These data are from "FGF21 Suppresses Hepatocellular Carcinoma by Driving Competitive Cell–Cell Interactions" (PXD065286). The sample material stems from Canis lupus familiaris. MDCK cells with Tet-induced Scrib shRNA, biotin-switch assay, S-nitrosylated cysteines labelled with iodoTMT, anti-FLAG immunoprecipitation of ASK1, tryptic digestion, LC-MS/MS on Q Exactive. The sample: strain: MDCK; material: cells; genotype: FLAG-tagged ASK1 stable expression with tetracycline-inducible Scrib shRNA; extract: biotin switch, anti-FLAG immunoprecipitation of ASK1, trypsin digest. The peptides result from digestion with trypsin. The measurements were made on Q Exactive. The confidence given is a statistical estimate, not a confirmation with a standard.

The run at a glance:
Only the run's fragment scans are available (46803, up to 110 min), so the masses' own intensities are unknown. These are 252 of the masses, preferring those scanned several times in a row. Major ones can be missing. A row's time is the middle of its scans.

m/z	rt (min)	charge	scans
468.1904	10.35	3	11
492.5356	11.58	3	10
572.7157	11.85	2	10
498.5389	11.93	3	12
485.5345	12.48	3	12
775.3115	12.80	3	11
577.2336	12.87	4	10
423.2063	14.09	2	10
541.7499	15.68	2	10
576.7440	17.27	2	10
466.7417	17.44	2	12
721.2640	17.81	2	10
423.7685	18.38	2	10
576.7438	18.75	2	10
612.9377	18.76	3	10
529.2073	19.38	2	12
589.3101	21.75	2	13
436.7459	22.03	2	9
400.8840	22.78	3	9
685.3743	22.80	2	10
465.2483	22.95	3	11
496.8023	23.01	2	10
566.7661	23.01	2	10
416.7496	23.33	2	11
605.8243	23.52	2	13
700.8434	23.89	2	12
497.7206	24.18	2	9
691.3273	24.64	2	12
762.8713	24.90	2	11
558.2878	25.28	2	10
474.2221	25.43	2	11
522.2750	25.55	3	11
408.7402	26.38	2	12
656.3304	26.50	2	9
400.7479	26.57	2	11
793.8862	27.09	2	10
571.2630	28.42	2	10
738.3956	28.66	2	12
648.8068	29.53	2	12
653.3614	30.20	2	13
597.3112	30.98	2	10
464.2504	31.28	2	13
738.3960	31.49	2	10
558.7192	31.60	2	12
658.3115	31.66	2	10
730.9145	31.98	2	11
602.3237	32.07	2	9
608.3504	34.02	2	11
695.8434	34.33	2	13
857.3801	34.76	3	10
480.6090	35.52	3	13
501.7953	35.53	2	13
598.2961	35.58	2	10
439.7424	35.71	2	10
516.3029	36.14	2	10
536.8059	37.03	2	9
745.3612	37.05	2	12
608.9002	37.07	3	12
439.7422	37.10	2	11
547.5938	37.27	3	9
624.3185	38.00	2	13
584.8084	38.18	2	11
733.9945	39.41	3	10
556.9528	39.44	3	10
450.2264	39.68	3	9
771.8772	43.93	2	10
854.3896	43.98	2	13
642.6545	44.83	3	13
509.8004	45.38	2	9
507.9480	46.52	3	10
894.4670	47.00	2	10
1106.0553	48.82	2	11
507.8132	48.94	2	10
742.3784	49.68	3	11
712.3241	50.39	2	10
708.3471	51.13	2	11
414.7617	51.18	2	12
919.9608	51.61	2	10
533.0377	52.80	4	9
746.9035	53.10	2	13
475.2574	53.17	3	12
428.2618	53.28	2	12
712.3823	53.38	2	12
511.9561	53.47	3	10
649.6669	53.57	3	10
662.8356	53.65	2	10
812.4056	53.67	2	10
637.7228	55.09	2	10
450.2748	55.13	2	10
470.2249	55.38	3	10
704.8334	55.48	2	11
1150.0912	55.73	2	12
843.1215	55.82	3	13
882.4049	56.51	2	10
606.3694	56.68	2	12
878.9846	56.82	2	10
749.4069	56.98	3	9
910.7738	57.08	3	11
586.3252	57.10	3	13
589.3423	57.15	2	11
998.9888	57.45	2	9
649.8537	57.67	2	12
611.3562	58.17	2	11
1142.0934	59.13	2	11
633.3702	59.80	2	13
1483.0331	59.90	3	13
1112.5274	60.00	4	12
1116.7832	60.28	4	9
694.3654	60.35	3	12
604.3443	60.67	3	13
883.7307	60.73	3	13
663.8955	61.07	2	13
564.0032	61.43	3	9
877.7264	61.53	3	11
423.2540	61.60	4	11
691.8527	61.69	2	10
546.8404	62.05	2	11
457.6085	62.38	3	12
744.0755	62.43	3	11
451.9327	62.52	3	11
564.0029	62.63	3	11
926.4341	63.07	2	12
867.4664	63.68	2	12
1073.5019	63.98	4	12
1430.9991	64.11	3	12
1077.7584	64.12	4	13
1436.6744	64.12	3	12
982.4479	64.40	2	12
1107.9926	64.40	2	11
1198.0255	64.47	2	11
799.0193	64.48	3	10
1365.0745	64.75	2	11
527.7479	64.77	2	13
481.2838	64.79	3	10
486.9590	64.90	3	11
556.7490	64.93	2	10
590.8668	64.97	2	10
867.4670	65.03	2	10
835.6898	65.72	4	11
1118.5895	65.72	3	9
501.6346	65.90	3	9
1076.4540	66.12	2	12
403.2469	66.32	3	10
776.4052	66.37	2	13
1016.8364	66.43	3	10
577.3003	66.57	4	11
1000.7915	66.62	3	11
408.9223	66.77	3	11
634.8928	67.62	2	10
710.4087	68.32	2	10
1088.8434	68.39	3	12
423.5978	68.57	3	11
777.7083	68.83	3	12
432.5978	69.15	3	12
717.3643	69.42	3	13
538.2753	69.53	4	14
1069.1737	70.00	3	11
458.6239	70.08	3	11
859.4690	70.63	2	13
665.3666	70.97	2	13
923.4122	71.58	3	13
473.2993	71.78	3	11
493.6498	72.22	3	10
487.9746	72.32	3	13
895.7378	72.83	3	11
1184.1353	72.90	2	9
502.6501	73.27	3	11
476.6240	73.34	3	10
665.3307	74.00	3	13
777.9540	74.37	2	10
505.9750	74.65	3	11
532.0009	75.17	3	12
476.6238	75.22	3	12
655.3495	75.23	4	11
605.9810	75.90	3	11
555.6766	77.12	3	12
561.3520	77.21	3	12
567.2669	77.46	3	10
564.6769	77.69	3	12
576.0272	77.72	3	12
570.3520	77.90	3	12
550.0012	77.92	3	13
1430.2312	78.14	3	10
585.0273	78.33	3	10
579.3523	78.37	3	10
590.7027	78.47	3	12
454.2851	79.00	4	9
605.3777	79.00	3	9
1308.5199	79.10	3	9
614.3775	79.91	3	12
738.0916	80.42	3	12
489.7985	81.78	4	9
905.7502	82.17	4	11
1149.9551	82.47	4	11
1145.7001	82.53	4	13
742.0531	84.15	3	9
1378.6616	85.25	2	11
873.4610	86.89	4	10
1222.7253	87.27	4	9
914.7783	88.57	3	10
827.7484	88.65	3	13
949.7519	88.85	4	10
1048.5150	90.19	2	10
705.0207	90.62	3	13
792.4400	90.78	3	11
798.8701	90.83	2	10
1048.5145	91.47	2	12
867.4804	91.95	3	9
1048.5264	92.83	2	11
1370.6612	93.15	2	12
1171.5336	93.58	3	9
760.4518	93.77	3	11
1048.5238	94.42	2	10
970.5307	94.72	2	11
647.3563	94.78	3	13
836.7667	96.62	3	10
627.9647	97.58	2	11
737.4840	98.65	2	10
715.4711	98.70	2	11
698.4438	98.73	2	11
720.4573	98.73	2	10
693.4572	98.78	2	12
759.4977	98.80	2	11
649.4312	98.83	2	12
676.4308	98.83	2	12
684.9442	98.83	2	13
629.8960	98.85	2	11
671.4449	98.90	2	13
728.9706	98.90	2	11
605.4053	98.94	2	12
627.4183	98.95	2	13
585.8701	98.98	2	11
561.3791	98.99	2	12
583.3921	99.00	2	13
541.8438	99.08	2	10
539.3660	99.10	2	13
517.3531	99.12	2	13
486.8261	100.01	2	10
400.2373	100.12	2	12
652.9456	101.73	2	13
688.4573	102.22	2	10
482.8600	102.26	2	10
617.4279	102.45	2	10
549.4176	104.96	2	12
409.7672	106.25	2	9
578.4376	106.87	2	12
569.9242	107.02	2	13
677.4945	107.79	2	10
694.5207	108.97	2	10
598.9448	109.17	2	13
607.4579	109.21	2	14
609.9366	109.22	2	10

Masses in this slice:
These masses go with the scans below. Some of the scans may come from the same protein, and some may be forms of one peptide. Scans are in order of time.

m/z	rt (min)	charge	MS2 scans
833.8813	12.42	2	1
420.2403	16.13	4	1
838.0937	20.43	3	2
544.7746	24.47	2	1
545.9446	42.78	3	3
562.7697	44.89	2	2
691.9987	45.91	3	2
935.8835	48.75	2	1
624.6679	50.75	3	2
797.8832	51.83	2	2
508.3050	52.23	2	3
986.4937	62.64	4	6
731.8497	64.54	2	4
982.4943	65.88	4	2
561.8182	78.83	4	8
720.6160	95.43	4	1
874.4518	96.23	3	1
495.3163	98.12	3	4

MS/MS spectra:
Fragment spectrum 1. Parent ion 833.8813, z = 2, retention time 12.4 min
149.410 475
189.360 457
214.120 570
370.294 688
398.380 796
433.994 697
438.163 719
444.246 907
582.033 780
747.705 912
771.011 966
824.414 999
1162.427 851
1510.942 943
Top hit: AAAAEDGEQPGPEPEAK, tentative, 60%
From: DNA-(apurinic or apyrimidinic site) endonuclease (APEX1, A0A8I3PLA3), if the peptide is right
Peak annotations: 214.12 b3, 444.25 y4, 824.41 y8

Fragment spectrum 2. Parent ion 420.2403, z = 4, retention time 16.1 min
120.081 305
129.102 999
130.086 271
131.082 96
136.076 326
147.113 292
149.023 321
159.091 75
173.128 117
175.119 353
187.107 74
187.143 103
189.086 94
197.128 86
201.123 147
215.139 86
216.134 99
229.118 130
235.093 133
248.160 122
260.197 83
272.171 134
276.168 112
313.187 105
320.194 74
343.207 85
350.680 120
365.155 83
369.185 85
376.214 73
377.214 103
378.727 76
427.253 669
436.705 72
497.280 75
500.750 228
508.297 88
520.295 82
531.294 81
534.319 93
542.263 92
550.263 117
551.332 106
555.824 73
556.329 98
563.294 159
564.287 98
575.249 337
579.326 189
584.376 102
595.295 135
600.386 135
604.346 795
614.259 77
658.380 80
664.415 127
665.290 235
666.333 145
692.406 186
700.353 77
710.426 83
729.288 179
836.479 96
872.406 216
Top hit: ASPSKPASVPALRPGSR, fairly confident, 90%
From: Microtubule-associated protein (MAP4, A0A8C0P3H4)
Peak annotations: 131.08 a2, 175.12 y1, 313.19 int(PSK), 343.21 y6^2, 378.73 y7^2, 427.25 y8^2, 520.30 y10^2, 555.82 y11^2, 556.33 y11^2 M+1, 604.35 y12^2, 836.48 y8-NH3

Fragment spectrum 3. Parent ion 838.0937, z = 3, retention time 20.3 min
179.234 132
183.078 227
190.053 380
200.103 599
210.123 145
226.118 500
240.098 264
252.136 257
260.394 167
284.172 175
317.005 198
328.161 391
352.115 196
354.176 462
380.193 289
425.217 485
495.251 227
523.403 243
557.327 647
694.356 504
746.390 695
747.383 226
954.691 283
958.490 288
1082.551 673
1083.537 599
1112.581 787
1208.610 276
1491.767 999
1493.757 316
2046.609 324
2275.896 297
Top hit: AQQPTAPQQAPPGQPQQGTFVAHK, fairly confident, 90%
From: E3 ligase CCCH-type zinc finger domain-containing protein (A0A8C0SBE4)
Peak annotations: 183.08 b2-NH3, 200.10 b2, 226.12 int(QP), 252.14 int(PPG), 284.17 y2, 328.16 b3, 354.18 int(QQP), 380.19 int(PPGQ), 425.22 b4, 694.36 b7, 746.39 y14^2, 958.49 y18^2, 1112.58 y10, 1491.77 y14

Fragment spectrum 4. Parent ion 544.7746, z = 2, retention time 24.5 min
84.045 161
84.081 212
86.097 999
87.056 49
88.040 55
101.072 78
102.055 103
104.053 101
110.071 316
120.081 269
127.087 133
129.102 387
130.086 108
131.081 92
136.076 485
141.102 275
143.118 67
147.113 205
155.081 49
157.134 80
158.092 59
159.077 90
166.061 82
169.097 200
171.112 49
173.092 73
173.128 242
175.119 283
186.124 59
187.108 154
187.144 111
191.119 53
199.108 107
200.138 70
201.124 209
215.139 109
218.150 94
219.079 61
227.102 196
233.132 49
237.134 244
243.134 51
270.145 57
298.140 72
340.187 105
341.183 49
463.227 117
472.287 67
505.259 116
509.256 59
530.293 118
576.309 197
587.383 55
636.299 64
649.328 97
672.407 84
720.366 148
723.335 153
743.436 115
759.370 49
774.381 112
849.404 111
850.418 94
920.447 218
Top hit: APAEALETMR, confident, 99%
From: Microtubule-associated protein (MAP4, A0A8C0P3H4)
Peak annotations: 84.05 E-H2O immonium, 86.10 L/I immonium, 102.06 E immonium, 104.05 M immonium, 141.10 a2, 158.09 y1-NH3, 169.10 b2, 175.12 y1, 298.14 int(PAE), 509.26 y9^2, 649.33 y5, 720.37 y6, 849.40 y7, 920.45 y8

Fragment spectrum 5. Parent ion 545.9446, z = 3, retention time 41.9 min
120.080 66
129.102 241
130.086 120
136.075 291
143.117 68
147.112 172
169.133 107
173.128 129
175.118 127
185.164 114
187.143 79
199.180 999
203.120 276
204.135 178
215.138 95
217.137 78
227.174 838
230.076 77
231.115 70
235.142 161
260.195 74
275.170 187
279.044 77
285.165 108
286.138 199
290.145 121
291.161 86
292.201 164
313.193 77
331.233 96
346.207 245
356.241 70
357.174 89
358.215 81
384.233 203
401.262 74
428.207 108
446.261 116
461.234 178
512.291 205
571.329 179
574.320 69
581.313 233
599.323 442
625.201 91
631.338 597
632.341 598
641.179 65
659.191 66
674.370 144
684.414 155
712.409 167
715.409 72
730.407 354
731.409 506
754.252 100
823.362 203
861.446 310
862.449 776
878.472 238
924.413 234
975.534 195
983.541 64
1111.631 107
Top hit: RQVQSLTC[+45.9877]EVDALK, fairly confident, 90%
From: Vimentin (VIM, A0A8C0N8E3)
Peak annotations: 129.10 y1-H2O, 130.09 y1-NH3, 147.11 y1, 260.20 y2, 285.17 b2, 286.14 int(VDA), 291.16 b5-H2O^2, 331.23 y3, 356.24 a3, 384.23 b3, 446.26 y4, 512.29 b4, 571.33 a5, 581.31 b5-H2O, 599.32 b5, 674.37 y6, 684.41 a6, 712.41 b6, 823.36 y7, 924.41 y8

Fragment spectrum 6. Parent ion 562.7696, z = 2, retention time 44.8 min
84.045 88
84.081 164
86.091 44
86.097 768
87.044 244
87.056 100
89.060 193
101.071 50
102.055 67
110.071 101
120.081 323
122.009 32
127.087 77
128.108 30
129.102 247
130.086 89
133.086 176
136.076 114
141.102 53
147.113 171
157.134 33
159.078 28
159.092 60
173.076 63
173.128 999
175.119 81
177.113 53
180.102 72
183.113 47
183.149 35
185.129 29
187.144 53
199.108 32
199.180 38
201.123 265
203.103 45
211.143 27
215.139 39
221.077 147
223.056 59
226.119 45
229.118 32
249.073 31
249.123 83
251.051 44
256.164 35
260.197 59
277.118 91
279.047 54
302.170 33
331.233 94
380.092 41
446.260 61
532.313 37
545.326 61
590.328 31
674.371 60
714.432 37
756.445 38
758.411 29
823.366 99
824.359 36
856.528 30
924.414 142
Relative to scan 5, this peptide measures about 511.29 Da lighter. Shared peaks include scan 5's y1, y2, y3, y4, y6, y7 and y8. Shifted by that mass: scan 5's b6 to 201.12 (b2 here).
Top hit: SLTC[+45.9877]EVDALK, fairly confident, 90%
From: Vimentin (VIM, A0A8C0N8E3)
Peak annotations: 84.05 E-H2O immonium, 84.08 K-NH3 immonium, 86.10 L/I immonium, 102.06 E immonium, 129.10 y1-H2O, 130.09 y1-NH3, 147.11 y1, 157.13 int(AL-CO), 173.13 a2, 183.11 b2-H2O, 185.13 int(AL), 187.14 int(LT-CO), 201.12 b2, 215.14 int(LT), 223.06 int(TC[+45.9877]-CO), 229.12 int(EV), 251.05 int(TC[+45.9877]), 260.20 y2, 279.05 int(C[+45.9877]E), 302.17 b3, 331.23 y3, 380.09 int(TC[+45.9877]E), 446.26 y4, 545.33 y5, 674.37 y6, 823.37 y7, 924.41 y8

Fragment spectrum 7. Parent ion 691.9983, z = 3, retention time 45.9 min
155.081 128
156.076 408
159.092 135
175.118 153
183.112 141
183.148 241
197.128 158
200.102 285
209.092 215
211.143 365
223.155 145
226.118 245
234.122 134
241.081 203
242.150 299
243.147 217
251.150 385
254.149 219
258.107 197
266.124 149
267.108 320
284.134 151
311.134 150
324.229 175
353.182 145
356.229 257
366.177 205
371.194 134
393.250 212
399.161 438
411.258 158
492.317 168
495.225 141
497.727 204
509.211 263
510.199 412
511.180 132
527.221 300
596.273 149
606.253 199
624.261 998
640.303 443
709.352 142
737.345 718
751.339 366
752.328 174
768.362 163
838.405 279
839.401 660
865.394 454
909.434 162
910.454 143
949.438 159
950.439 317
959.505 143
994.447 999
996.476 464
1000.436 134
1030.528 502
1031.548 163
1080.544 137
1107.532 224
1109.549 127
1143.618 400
Top hit: LHDEEIQELQAQIQDQH, confident, 99%
From: Vimentin (VIM, A0A8C0N8E3)
Peak annotations: 156.08 y1, 200.10 int(QA), 223.16 a2, 242.15 int(IQ), 251.15 b2, 258.11 int(QE), 266.12 y2-H2O, 267.11 y2-NH3, 284.13 y2, 353.18 int(EIQ-H2O), 366.18 b3, 371.19 int(EIQ), 399.16 y3, 497.73 b8^2, 509.21 y4-H2O, 510.20 y4-NH3, 511.18 int(HDEE), 527.22 y4, 606.25 b5-H2O, 624.26 b5, 640.30 y5, 709.35 a6, 737.35 b6, 751.34 y6-NH3, 768.36 y6, 839.40 y7, 949.44 y8-H2O, 950.44 y8-NH3, 994.45 b8, 1080.54 y9, 1107.53 b9

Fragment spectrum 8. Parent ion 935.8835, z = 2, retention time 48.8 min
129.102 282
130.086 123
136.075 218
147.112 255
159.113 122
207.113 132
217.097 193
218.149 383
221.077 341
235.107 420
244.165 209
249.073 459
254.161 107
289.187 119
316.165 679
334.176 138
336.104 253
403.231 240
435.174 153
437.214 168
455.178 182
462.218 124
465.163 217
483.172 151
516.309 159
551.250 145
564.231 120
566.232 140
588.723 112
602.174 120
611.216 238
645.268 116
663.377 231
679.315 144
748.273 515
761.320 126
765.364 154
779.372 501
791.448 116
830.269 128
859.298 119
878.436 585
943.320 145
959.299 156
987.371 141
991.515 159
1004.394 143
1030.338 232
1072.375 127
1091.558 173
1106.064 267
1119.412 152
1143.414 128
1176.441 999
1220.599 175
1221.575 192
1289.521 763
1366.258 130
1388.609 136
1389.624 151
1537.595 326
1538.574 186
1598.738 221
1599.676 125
Top hit: FSVC[+45.9877]VLGDQQHC[+45.9877]DEAK, fairly confident, 90%
From: Ribosomal protein (RPL10A, A0A8C0SRI0)
Peak annotations: 129.10 y1-H2O, 130.09 y1-NH3, 147.11 y1, 207.11 a2, 217.10 b2-H2O, 218.15 y2, 221.08 int(VC[+45.9877]-CO), 235.11 b2, 249.07 int(VC[+45.9877]), 316.17 b3-H2O, 334.18 b3, 336.10 int(SVC[+45.9877]), 435.17 int(SVC[+45.9877]V), 455.18 a4, 462.22 y4, 465.16 b4-H2O, 483.17 b4, 564.23 b5-H2O, 588.72 y10^2, 611.22 y5, 645.27 y11^2, 748.27 y6, 859.30 y7-NH3, 987.37 y8-NH3, 1004.39 y8, 1119.41 y9, 1176.44 y10, 1289.52 y11, 1537.60 y13

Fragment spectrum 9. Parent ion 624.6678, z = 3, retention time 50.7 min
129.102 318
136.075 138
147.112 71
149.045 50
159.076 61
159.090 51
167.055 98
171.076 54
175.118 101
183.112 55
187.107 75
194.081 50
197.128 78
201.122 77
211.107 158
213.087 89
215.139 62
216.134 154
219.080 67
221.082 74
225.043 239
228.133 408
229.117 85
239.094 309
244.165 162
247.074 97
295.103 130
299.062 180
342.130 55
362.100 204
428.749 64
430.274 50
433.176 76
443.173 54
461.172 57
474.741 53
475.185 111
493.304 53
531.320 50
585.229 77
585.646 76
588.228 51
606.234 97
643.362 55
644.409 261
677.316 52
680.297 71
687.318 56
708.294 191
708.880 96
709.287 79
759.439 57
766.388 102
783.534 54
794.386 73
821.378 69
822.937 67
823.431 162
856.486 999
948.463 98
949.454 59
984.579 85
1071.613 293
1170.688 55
Top hit: VQIDMDVSKPDLTAALR, confident, 99%
From: Vimentin (VIM, A0A8C0N8E3)
Peak annotations: 175.12 y1, 211.11 b2-NH3, 228.13 b2, 362.10 int(DMD), 428.75 y8^2, 430.27 y4, 433.18 int(MDVS), 461.17 int(DMDV), 475.19 int(IDMD), 531.32 y5, 643.36 y12^2, 644.41 y6, 708.88 y13^2, 759.44 y7, 766.39 y14^2, 822.94 y15^2, 856.49 y8, 984.58 y9, 1071.61 y10, 1170.69 y11

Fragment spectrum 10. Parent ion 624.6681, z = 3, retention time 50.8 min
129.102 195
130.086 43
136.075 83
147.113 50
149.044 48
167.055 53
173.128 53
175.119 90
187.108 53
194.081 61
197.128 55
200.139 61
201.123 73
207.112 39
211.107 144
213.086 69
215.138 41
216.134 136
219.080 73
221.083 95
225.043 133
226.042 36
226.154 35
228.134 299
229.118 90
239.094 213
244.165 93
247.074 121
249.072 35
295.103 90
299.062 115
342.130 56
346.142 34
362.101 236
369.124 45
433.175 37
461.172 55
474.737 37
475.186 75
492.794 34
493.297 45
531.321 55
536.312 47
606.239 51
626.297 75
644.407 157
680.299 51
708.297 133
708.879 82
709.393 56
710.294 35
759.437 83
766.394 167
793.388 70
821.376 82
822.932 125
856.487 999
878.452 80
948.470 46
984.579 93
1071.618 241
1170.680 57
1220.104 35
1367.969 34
The same precursor as scan 9 and at about the same time. Shared peaks include scan 9's y7, y8, y9, y10, y11, y13^2, y14^2 and y15^2.
Top hit: VQIDMDVSKPDLTAALR, confident, 99%
From: Vimentin (VIM, A0A8C0N8E3)
Peak annotations: 175.12 y1, 187.11 int(VS), 197.13 int(LT-H2O), 200.14 a2, 201.12 int(ID-CO), 211.11 b2-NH3, 213.09 int(PD), 215.14 int(LT), 216.13 int(SK), 219.08 int(DM-CO), 226.15 int(KP), 228.13 b2, 229.12 int(ID), 247.07 int(DM), 346.14 int(MDV), 362.10 int(DMD), 433.18 int(MDVS), 461.17 int(DMDV), 475.19 int(IDMD), 492.79 y9^2, 531.32 y5, 536.31 y10^2, 644.41 y6, 708.88 y13^2, 759.44 y7, 766.39 y14^2, 822.93 y15^2, 856.49 y8, 878.45 y16-NH3^2, 984.58 y9, 1071.62 y10, 1170.68 y11

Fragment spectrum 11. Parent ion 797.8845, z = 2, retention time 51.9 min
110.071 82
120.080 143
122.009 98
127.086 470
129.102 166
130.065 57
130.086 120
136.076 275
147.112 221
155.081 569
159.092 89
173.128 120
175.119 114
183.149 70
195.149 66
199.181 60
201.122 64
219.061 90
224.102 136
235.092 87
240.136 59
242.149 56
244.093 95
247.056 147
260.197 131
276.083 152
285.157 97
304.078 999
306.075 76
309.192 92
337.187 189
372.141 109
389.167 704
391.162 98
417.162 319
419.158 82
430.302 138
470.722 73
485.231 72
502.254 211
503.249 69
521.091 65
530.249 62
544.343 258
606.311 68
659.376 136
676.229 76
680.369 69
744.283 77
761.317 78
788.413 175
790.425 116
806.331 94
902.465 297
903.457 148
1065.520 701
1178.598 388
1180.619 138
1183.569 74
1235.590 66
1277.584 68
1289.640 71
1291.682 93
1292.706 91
Top hit: GPC[+45.9877]IIYNEDNGIIK, fairly confident, 90%
From: Large ribosomal subunit protein uL4 (RPL4, Q28346)
Peak annotations: 127.09 a2, 129.10 y1-H2O, 130.09 y1-NH3, 136.08 Y immonium, 147.11 y1, 155.08 b2, 219.06 int(PC[+45.9877]-CO), 244.09 int(NE), 247.06 int(PC[+45.9877]), 260.20 y2, 276.08 a3, 285.16 int(NGI), 304.08 b3, 389.17 a4, 417.16 b4, 430.30 y4, 502.25 a5, 530.25 b5, 544.34 y5, 659.38 y6, 788.41 y7, 902.47 y8, 1065.52 y9, 1178.60 y10, 1291.68 y11

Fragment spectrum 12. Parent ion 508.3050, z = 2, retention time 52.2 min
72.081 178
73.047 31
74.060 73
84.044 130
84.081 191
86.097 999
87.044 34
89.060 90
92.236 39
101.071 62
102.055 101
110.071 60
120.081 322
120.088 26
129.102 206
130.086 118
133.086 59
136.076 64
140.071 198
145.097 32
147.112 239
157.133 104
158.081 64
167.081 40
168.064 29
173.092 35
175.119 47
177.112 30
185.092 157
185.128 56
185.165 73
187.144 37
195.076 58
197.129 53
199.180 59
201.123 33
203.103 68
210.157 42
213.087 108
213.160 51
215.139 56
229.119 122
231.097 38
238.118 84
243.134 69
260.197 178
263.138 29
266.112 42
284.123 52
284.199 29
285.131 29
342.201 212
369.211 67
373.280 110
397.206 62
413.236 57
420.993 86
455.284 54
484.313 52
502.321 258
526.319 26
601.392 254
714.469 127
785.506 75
Top hit: TEEAVLLLK, tentative, 55%
From: a variant or close relative of Large ribosomal subunit protein uL4 (RPL4, Q28346), if the peptide is right
Peak annotations: 72.08 V immonium, 74.06 a1, 84.04 E-H2O immonium, 84.08 K-NH3 immonium, 86.10 L/I immonium, 102.06 E immonium, 129.10 y1-H2O, 130.09 y1-NH3, 147.11 y1, 203.10 a2, 213.09 b2-H2O, 231.10 b2, 260.20 y2, 284.20 int(AVL), 373.28 y3, 413.24 int(EAVL), 785.51 y7

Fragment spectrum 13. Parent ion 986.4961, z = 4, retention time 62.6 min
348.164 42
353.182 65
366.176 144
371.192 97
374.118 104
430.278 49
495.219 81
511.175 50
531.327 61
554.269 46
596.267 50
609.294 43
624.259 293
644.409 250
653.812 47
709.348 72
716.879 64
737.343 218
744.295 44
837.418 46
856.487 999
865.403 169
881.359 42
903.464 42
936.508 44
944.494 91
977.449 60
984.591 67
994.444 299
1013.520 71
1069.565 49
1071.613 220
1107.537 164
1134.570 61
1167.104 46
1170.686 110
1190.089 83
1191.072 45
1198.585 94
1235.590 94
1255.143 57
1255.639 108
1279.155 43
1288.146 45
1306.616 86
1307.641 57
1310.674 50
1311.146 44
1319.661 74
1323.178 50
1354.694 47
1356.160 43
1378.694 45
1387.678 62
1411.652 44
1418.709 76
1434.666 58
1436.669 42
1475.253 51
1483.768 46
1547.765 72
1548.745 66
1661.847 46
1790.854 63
Compared with scan 7, this peptide measures about 1868.98 Da heavier. Shared peaks include scan 7's b3, b5, b6, b8 and b9.
Top hit: LHDEEIQELQAQIQDQHVQIDM[+15.9949]DVSKPDLTAALR, confident, 99%
From: Vimentin (VIM, A0A8C0N8E3)
Peak annotations: 348.16 b3-H2O, 353.18 int(EIQ-H2O), 366.18 b3, 371.19 int(EIQ), 374.12 int(DEE), 430.28 y4, 495.22 b4, 511.18 int(HDEE), 531.33 y5, 554.27 b9^2, 596.27 a5, 609.29 b10-H2O^2, 624.26 b5, 644.41 y6, 653.81 b11^2, 709.35 a6, 716.88 y13^2, 737.34 b6, 856.49 y8, 865.40 b7, 903.46 y24^3, 944.49 y17^2, 984.59 y9, 994.44 b8, 1071.61 y10, 1107.54 b9, 1134.57 y20^2, 1170.69 y11, 1190.09 b20-NH3^2, 1198.59 b20^2, 1235.59 b10, 1255.14 y22^2, 1255.64 y22^2 M+1, 1306.62 b11, 1310.67 y23-NH3^2, 1354.69 y24^2, 1418.71 y25^2, 1434.67 b12, 1436.67 b24^2, 1475.25 y26^2, 1483.77 y14-CH4SO, 1547.77 b13, 1790.85 b15

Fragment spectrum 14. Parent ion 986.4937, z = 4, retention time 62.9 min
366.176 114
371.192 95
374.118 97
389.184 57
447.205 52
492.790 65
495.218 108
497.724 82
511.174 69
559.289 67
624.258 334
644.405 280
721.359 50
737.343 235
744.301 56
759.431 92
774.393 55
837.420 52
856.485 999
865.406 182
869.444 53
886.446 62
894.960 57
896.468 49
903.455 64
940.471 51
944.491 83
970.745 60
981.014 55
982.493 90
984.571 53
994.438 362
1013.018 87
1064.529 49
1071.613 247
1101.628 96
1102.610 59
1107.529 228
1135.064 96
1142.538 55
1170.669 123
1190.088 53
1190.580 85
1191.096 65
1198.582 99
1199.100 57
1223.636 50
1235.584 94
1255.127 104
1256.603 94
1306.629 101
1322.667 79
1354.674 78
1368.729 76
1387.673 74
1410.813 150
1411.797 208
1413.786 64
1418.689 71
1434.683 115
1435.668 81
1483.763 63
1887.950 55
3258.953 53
The same precursor as scan 13 and at about the same time. Shared peaks include scan 13's y9, y10, y11, y17^2, y22^2, y24^2, y24^3 and y25^2.
Top hit: LHDEEIQELQAQIQDQHVQIDM[+15.9949]DVSKPDLTAALR, confident, 99%
From: Vimentin (VIM, A0A8C0N8E3)
Peak annotations: 366.18 b3, 371.19 int(EIQ), 374.12 int(DEE), 492.79 y9^2, 495.22 b4, 497.72 b8^2, 511.17 int(HDEE), 624.26 b5, 644.41 y6, 737.34 b6, 759.43 y7, 774.39 b13^2, 856.49 y8, 865.41 b7, 886.45 y16-NH3^2, 894.96 y16^2, 903.46 y24^3, 944.49 y17^2, 981.01 y18-CH4SO^2, 984.57 y9, 994.44 b8, 1013.02 y18^2, 1071.61 y10, 1107.53 b9, 1170.67 y11, 1190.09 b20-NH3^2, 1190.58 b20-NH3^2 M+1, 1198.58 b20^2, 1235.58 b10, 1255.13 y22^2, 1306.63 b11, 1354.67 y24^2, 1418.69 y25^2, 1434.68 b12, 1483.76 y14-CH4SO, 1887.95 y17

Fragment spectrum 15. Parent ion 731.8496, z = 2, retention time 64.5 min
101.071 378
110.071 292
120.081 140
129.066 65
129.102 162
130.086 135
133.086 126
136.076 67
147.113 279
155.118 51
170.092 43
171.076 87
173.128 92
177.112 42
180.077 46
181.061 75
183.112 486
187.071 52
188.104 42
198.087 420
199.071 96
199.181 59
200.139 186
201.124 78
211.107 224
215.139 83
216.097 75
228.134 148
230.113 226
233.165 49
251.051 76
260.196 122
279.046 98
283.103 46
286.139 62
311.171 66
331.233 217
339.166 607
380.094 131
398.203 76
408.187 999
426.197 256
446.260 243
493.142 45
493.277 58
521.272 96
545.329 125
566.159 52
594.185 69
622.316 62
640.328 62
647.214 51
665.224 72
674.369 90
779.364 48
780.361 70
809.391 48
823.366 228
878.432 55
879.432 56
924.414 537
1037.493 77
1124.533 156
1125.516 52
Against scan 5, the neutral mass is about 173.13 Da lighter. Recurring here: that scan's y1, y2, y3, y4, y6, y7 and y8. Shifted by that mass: that scan's b3 to 211.11 (b2 here), b4 to 339.17 (b3 here), b5 to 426.20 (b4 here).
Top hit: [-17.0265]-QVQSLTC[+45.9877]EVDALK, fairly confident, 90%
From: Vimentin (VIM, A0A8C0N8E3)
Peak annotations: 101.07 Q immonium, 129.10 y1-H2O, 130.09 y1-NH3, 147.11 y1, 173.13 int(SL-CO), 183.11 a2, 187.07 int(DA), 188.10 int(QS-CO), 198.09 int(QS-H2O), 200.14 int(VQ-CO), 201.12 int(SL), 211.11 b2, 215.14 int(LT), 216.10 int(QS), 228.13 int(VQ), 251.05 int(TC[+45.9877]), 260.20 y2, 279.05 int(C[+45.9877]E), 286.14 int(VDA), 311.17 a3, 331.23 y3, 339.17 b3, 380.09 int(TC[+45.9877]E), 398.20 a4, 408.19 b4-H2O, 426.20 b4, 446.26 y4, 493.14 int(C[+45.9877]EVD), 521.27 b5-H2O, 545.33 y5, 622.32 b6-H2O, 640.33 b6, 674.37 y6, 823.37 y7, 924.41 y8, 1037.49 y9, 1124.53 y10

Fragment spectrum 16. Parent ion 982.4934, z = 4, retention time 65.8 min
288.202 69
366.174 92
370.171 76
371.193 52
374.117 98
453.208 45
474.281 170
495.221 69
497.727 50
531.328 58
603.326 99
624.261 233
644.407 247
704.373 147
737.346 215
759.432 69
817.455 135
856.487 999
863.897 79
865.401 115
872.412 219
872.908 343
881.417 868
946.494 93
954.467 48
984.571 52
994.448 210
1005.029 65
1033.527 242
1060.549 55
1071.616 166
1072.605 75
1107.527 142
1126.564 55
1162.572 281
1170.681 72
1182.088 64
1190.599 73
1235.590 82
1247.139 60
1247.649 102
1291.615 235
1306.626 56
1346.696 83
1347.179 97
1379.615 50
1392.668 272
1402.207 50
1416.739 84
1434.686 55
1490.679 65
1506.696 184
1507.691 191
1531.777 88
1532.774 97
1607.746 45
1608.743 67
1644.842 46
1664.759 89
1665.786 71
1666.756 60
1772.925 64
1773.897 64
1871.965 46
Relative to scan 14, this peptide measures about 16.00 Da lighter. Shared peaks include scan 14's b11, b12, y6, y7, y8, y9, y10 and y11. Moved by the same mass, divided by the ion's charge: that scan's y17 to 1871.97, y18^2 to 1005.03, y22^2 to 1247.14, y24^2 to 1346.70.
Top hit: LHDEEIQELQAQIQDQHVQIDMDVSKPDLTAALR, confident, 99%
From: Vimentin (VIM, A0A8C0N8E3)
Peak annotations: 288.20 y2, 366.17 b3, 371.19 int(EIQ), 374.12 int(DEE), 495.22 b4, 497.73 b8^2, 531.33 y5, 624.26 b5, 644.41 y6, 737.35 b6, 759.43 y7, 856.49 y8, 865.40 b7, 881.42 b22^3, 984.57 y9, 994.45 b8, 1005.03 y18^2, 1060.55 y19-NH3^2, 1071.62 y10, 1107.53 b9, 1126.56 y20^2, 1170.68 y11, 1182.09 y21-NH3^2, 1190.60 y21^2, 1235.59 b10, 1247.14 y22^2, 1247.65 y22^2 M+1, 1306.63 b11, 1346.70 y24^2, 1402.21 y25-NH3^2, 1416.74 y13, 1434.69 b12, 1531.78 y14, 1532.77 y14 M+1, 1644.84 y15, 1772.93 y16, 1871.97 y17
Probable co-eluting peptide: DSPGTNTEESELTEWLR [z=2] - 474.28 y3, 603.33 y4, 704.37 y5, 817.46 y6, 946.49 y7, 1033.53 y8, 1162.57 y9, 1291.62 y10, 1392.67 y11, 1506.70 y12, 1607.75 y13

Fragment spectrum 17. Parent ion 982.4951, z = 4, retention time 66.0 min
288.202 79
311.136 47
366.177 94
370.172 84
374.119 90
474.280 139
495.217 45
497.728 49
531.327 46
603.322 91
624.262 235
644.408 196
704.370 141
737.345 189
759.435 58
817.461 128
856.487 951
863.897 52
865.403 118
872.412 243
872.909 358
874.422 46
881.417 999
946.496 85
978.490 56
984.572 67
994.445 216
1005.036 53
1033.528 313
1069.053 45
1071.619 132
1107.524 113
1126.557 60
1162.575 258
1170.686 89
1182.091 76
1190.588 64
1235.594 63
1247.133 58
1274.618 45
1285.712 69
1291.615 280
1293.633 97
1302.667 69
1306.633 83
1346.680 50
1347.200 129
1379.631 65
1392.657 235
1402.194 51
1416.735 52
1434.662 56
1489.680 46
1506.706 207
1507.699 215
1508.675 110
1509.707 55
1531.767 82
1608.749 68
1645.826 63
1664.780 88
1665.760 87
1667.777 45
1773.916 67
Same precursor as scan 16 and at about the same time. Recurring here: that scan's y11, y13, y14, y18^2, y20^2, y21^2, y22^2 and y24^2.
Top hit: LHDEEIQELQAQIQDQHVQIDMDVSKPDLTAALR, confident, 99%
From: Vimentin (VIM, A0A8C0N8E3)
Peak annotations: 288.20 y2, 366.18 b3, 374.12 int(DEE), 495.22 b4, 497.73 b8^2, 531.33 y5, 624.26 b5, 644.41 y6, 737.35 b6, 759.44 y7, 856.49 y8, 865.40 b7, 881.42 b22^3, 984.57 y9, 994.45 b8, 1005.04 y18^2, 1069.05 y19^2, 1071.62 y10, 1107.52 b9, 1126.56 y20^2, 1170.69 y11, 1182.09 y21-NH3^2, 1190.59 y21^2, 1235.59 b10, 1247.13 y22^2, 1285.71 y12, 1302.67 y23-NH3^2, 1306.63 b11, 1346.68 y24^2, 1402.19 y25-NH3^2, 1416.74 y13, 1434.66 b12, 1531.77 y14
Probable co-eluting peptide: DSPGTNTEESELTEWLR [z=2] - 474.28 y3, 603.32 y4, 704.37 y5, 946.50 y7, 1033.53 y8, 1162.58 y9, 1291.62 y10, 1392.66 y11, 1506.71 y12, 1664.78 y14

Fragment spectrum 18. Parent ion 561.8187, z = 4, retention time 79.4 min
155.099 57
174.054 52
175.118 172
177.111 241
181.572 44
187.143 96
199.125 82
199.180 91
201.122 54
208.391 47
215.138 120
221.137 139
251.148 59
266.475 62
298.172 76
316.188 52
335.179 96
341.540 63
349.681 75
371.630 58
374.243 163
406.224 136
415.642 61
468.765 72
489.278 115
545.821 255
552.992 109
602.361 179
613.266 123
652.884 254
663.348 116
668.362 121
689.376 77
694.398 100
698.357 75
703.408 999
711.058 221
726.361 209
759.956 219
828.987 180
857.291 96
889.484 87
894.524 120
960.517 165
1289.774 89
Top hit: no peptide assigned

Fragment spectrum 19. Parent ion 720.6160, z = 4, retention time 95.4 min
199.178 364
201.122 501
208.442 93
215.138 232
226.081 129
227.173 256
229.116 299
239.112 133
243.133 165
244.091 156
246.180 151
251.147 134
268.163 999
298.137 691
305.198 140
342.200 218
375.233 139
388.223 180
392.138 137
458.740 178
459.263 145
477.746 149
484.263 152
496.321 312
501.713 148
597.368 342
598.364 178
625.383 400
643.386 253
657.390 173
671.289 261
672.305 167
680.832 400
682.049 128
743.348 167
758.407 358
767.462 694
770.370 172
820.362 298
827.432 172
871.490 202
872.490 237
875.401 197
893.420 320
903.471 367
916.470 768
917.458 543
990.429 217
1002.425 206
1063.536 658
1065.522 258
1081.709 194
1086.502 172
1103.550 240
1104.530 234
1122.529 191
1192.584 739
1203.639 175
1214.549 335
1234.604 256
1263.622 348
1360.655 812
Top hit: ATILDLSC[+45.9877]NKLTSLPAEFC[+45.9877]GLTHLVK, fairly confident, 90%
From: Leucine-rich repeat-containing protein 59 (A0A8C0SB73)
Peak annotations: 246.18 y2, 268.16 b3-H2O, 298.14 int(PAE), 342.20 int(ILD), 375.23 y7-H2O^2, 392.14 int(C[+45.9877]NK), 458.74 y8^2, 496.32 y4, 597.37 y5, 680.83 y12^2, 767.46 y7, 916.47 y8, 1063.54 y9, 1192.58 y10, 1263.62 y11, 1360.66 y12

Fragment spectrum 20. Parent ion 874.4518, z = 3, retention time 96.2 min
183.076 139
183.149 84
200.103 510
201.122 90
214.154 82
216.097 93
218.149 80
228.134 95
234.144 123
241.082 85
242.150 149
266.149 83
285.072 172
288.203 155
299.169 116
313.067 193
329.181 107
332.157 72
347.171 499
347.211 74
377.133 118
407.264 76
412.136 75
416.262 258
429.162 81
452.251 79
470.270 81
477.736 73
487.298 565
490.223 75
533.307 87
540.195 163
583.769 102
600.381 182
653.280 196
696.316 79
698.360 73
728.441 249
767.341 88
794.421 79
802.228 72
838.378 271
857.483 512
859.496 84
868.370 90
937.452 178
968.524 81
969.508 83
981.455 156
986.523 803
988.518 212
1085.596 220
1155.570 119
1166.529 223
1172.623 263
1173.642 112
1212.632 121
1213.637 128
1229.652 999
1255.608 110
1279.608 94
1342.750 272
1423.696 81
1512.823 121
Top hit: YC[+45.9877]VQLSQIQGLIGSVEEQLAQLR, fairly confident, 90%
From: Keratin, type I cytoskeletal 17 (A0A8C0P6F4) (or a close relative)
Peak annotations: 200.10 int(AQ), 201.12 int(LS), 214.15 int(QL-CO), 216.10 int(SQ), 228.13 int(VQ), 242.15 int(QL), 285.07 a2, 288.20 y2, 299.17 int(IQG), 313.07 b2, 329.18 int(QLS), 377.13 int(C[+45.9877]VQ), 412.14 b3, 416.26 y3, 470.27 y4-NH3, 487.30 y4, 540.20 b4, 600.38 y5, 653.28 b5, 728.44 y6, 857.48 y7, 868.37 b7, 968.52 y8-H2O, 969.51 y8-NH3, 981.46 b8, 986.52 y8, 1085.60 y9, 1166.53 b10, 1172.62 y10, 1212.63 y11-NH3, 1213.64 y11-NH3 M+1, 1229.65 y11, 1279.61 b11, 1512.82 y14

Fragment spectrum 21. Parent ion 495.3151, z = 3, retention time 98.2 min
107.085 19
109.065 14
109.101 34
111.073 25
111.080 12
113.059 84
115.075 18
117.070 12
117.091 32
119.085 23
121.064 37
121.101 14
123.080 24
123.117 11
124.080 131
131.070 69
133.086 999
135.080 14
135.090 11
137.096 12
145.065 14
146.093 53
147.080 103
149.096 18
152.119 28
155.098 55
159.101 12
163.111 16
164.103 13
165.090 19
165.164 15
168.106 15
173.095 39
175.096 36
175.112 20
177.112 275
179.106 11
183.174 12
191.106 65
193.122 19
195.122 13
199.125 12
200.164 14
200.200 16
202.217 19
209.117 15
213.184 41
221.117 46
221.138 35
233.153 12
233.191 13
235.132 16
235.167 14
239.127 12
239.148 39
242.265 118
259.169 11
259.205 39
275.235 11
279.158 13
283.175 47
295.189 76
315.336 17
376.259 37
Top hit: not identified

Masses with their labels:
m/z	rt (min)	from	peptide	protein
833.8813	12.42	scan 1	AAAAEDGEQPGPEPEAK (uncertain)	APEX1, if the peptide is right
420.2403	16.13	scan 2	ASPSKPASVPALRPGSR	MAP4
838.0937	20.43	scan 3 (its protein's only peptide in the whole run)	AQQPTAPQQAPPGQPQQGTFVAHK	E3 ligase CCCH-type zinc finger domain-containing protein (A0A8C0SBE4) (rests on one peptide)
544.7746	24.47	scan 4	APAEALETMR	MAP4
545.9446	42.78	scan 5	RQVQSLTC[+45.9877]EVDALK	VIM
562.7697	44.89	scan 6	SLTC[+45.9877]EVDALK	VIM
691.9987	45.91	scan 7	LHDEEIQELQAQIQDQH	VIM
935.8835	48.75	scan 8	FSVC[+45.9877]VLGDQQHC[+45.9877]DEAK	RPL10A
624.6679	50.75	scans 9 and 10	VQIDMDVSKPDLTAALR	VIM
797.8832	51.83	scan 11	GPC[+45.9877]IIYNEDNGIIK	RPL4
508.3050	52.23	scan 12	TEEAVLLLK (uncertain)	a variant or close relative of RPL4, if the peptide is right
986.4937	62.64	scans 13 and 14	LHDEEIQELQAQIQDQHVQIDM[+15.9949]DVSKPDLTAALR	VIM
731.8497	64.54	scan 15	[-17.0265]-QVQSLTC[+45.9877]EVDALK	VIM
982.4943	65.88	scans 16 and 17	LHDEEIQELQAQIQDQHVQIDMDVSKPDLTAALR	VIM
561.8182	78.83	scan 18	unlabelled	-
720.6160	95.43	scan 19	ATILDLSC[+45.9877]NKLTSLPAEFC[+45.9877]GLTHLVK	Leucine-rich repeat-containing protein 59 (A0A8C0SB73)
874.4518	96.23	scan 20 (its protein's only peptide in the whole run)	YC[+45.9877]VQLSQIQGLIGSVEEQLAQLR	Keratin, type I cytoskeletal 17 (A0A8C0P6F4) (or a close relative) (rests on one peptide)
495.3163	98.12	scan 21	unlabelled	-

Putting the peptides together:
- Scans 2 and 4: 2 peptides of Microtubule-associated protein (MAP4, A0A8C0P3H4). These scans cover residues 352-361 and 1997-2013 of its 2363 residues.
- Scans 5, 6, 7, 9, 10, 13, 14, 15, 16 and 17: 6 peptides of Vimentin (VIM, A0A8C0N8E3). These scans cover residues 237-270 and 321-334 of its 466 residues.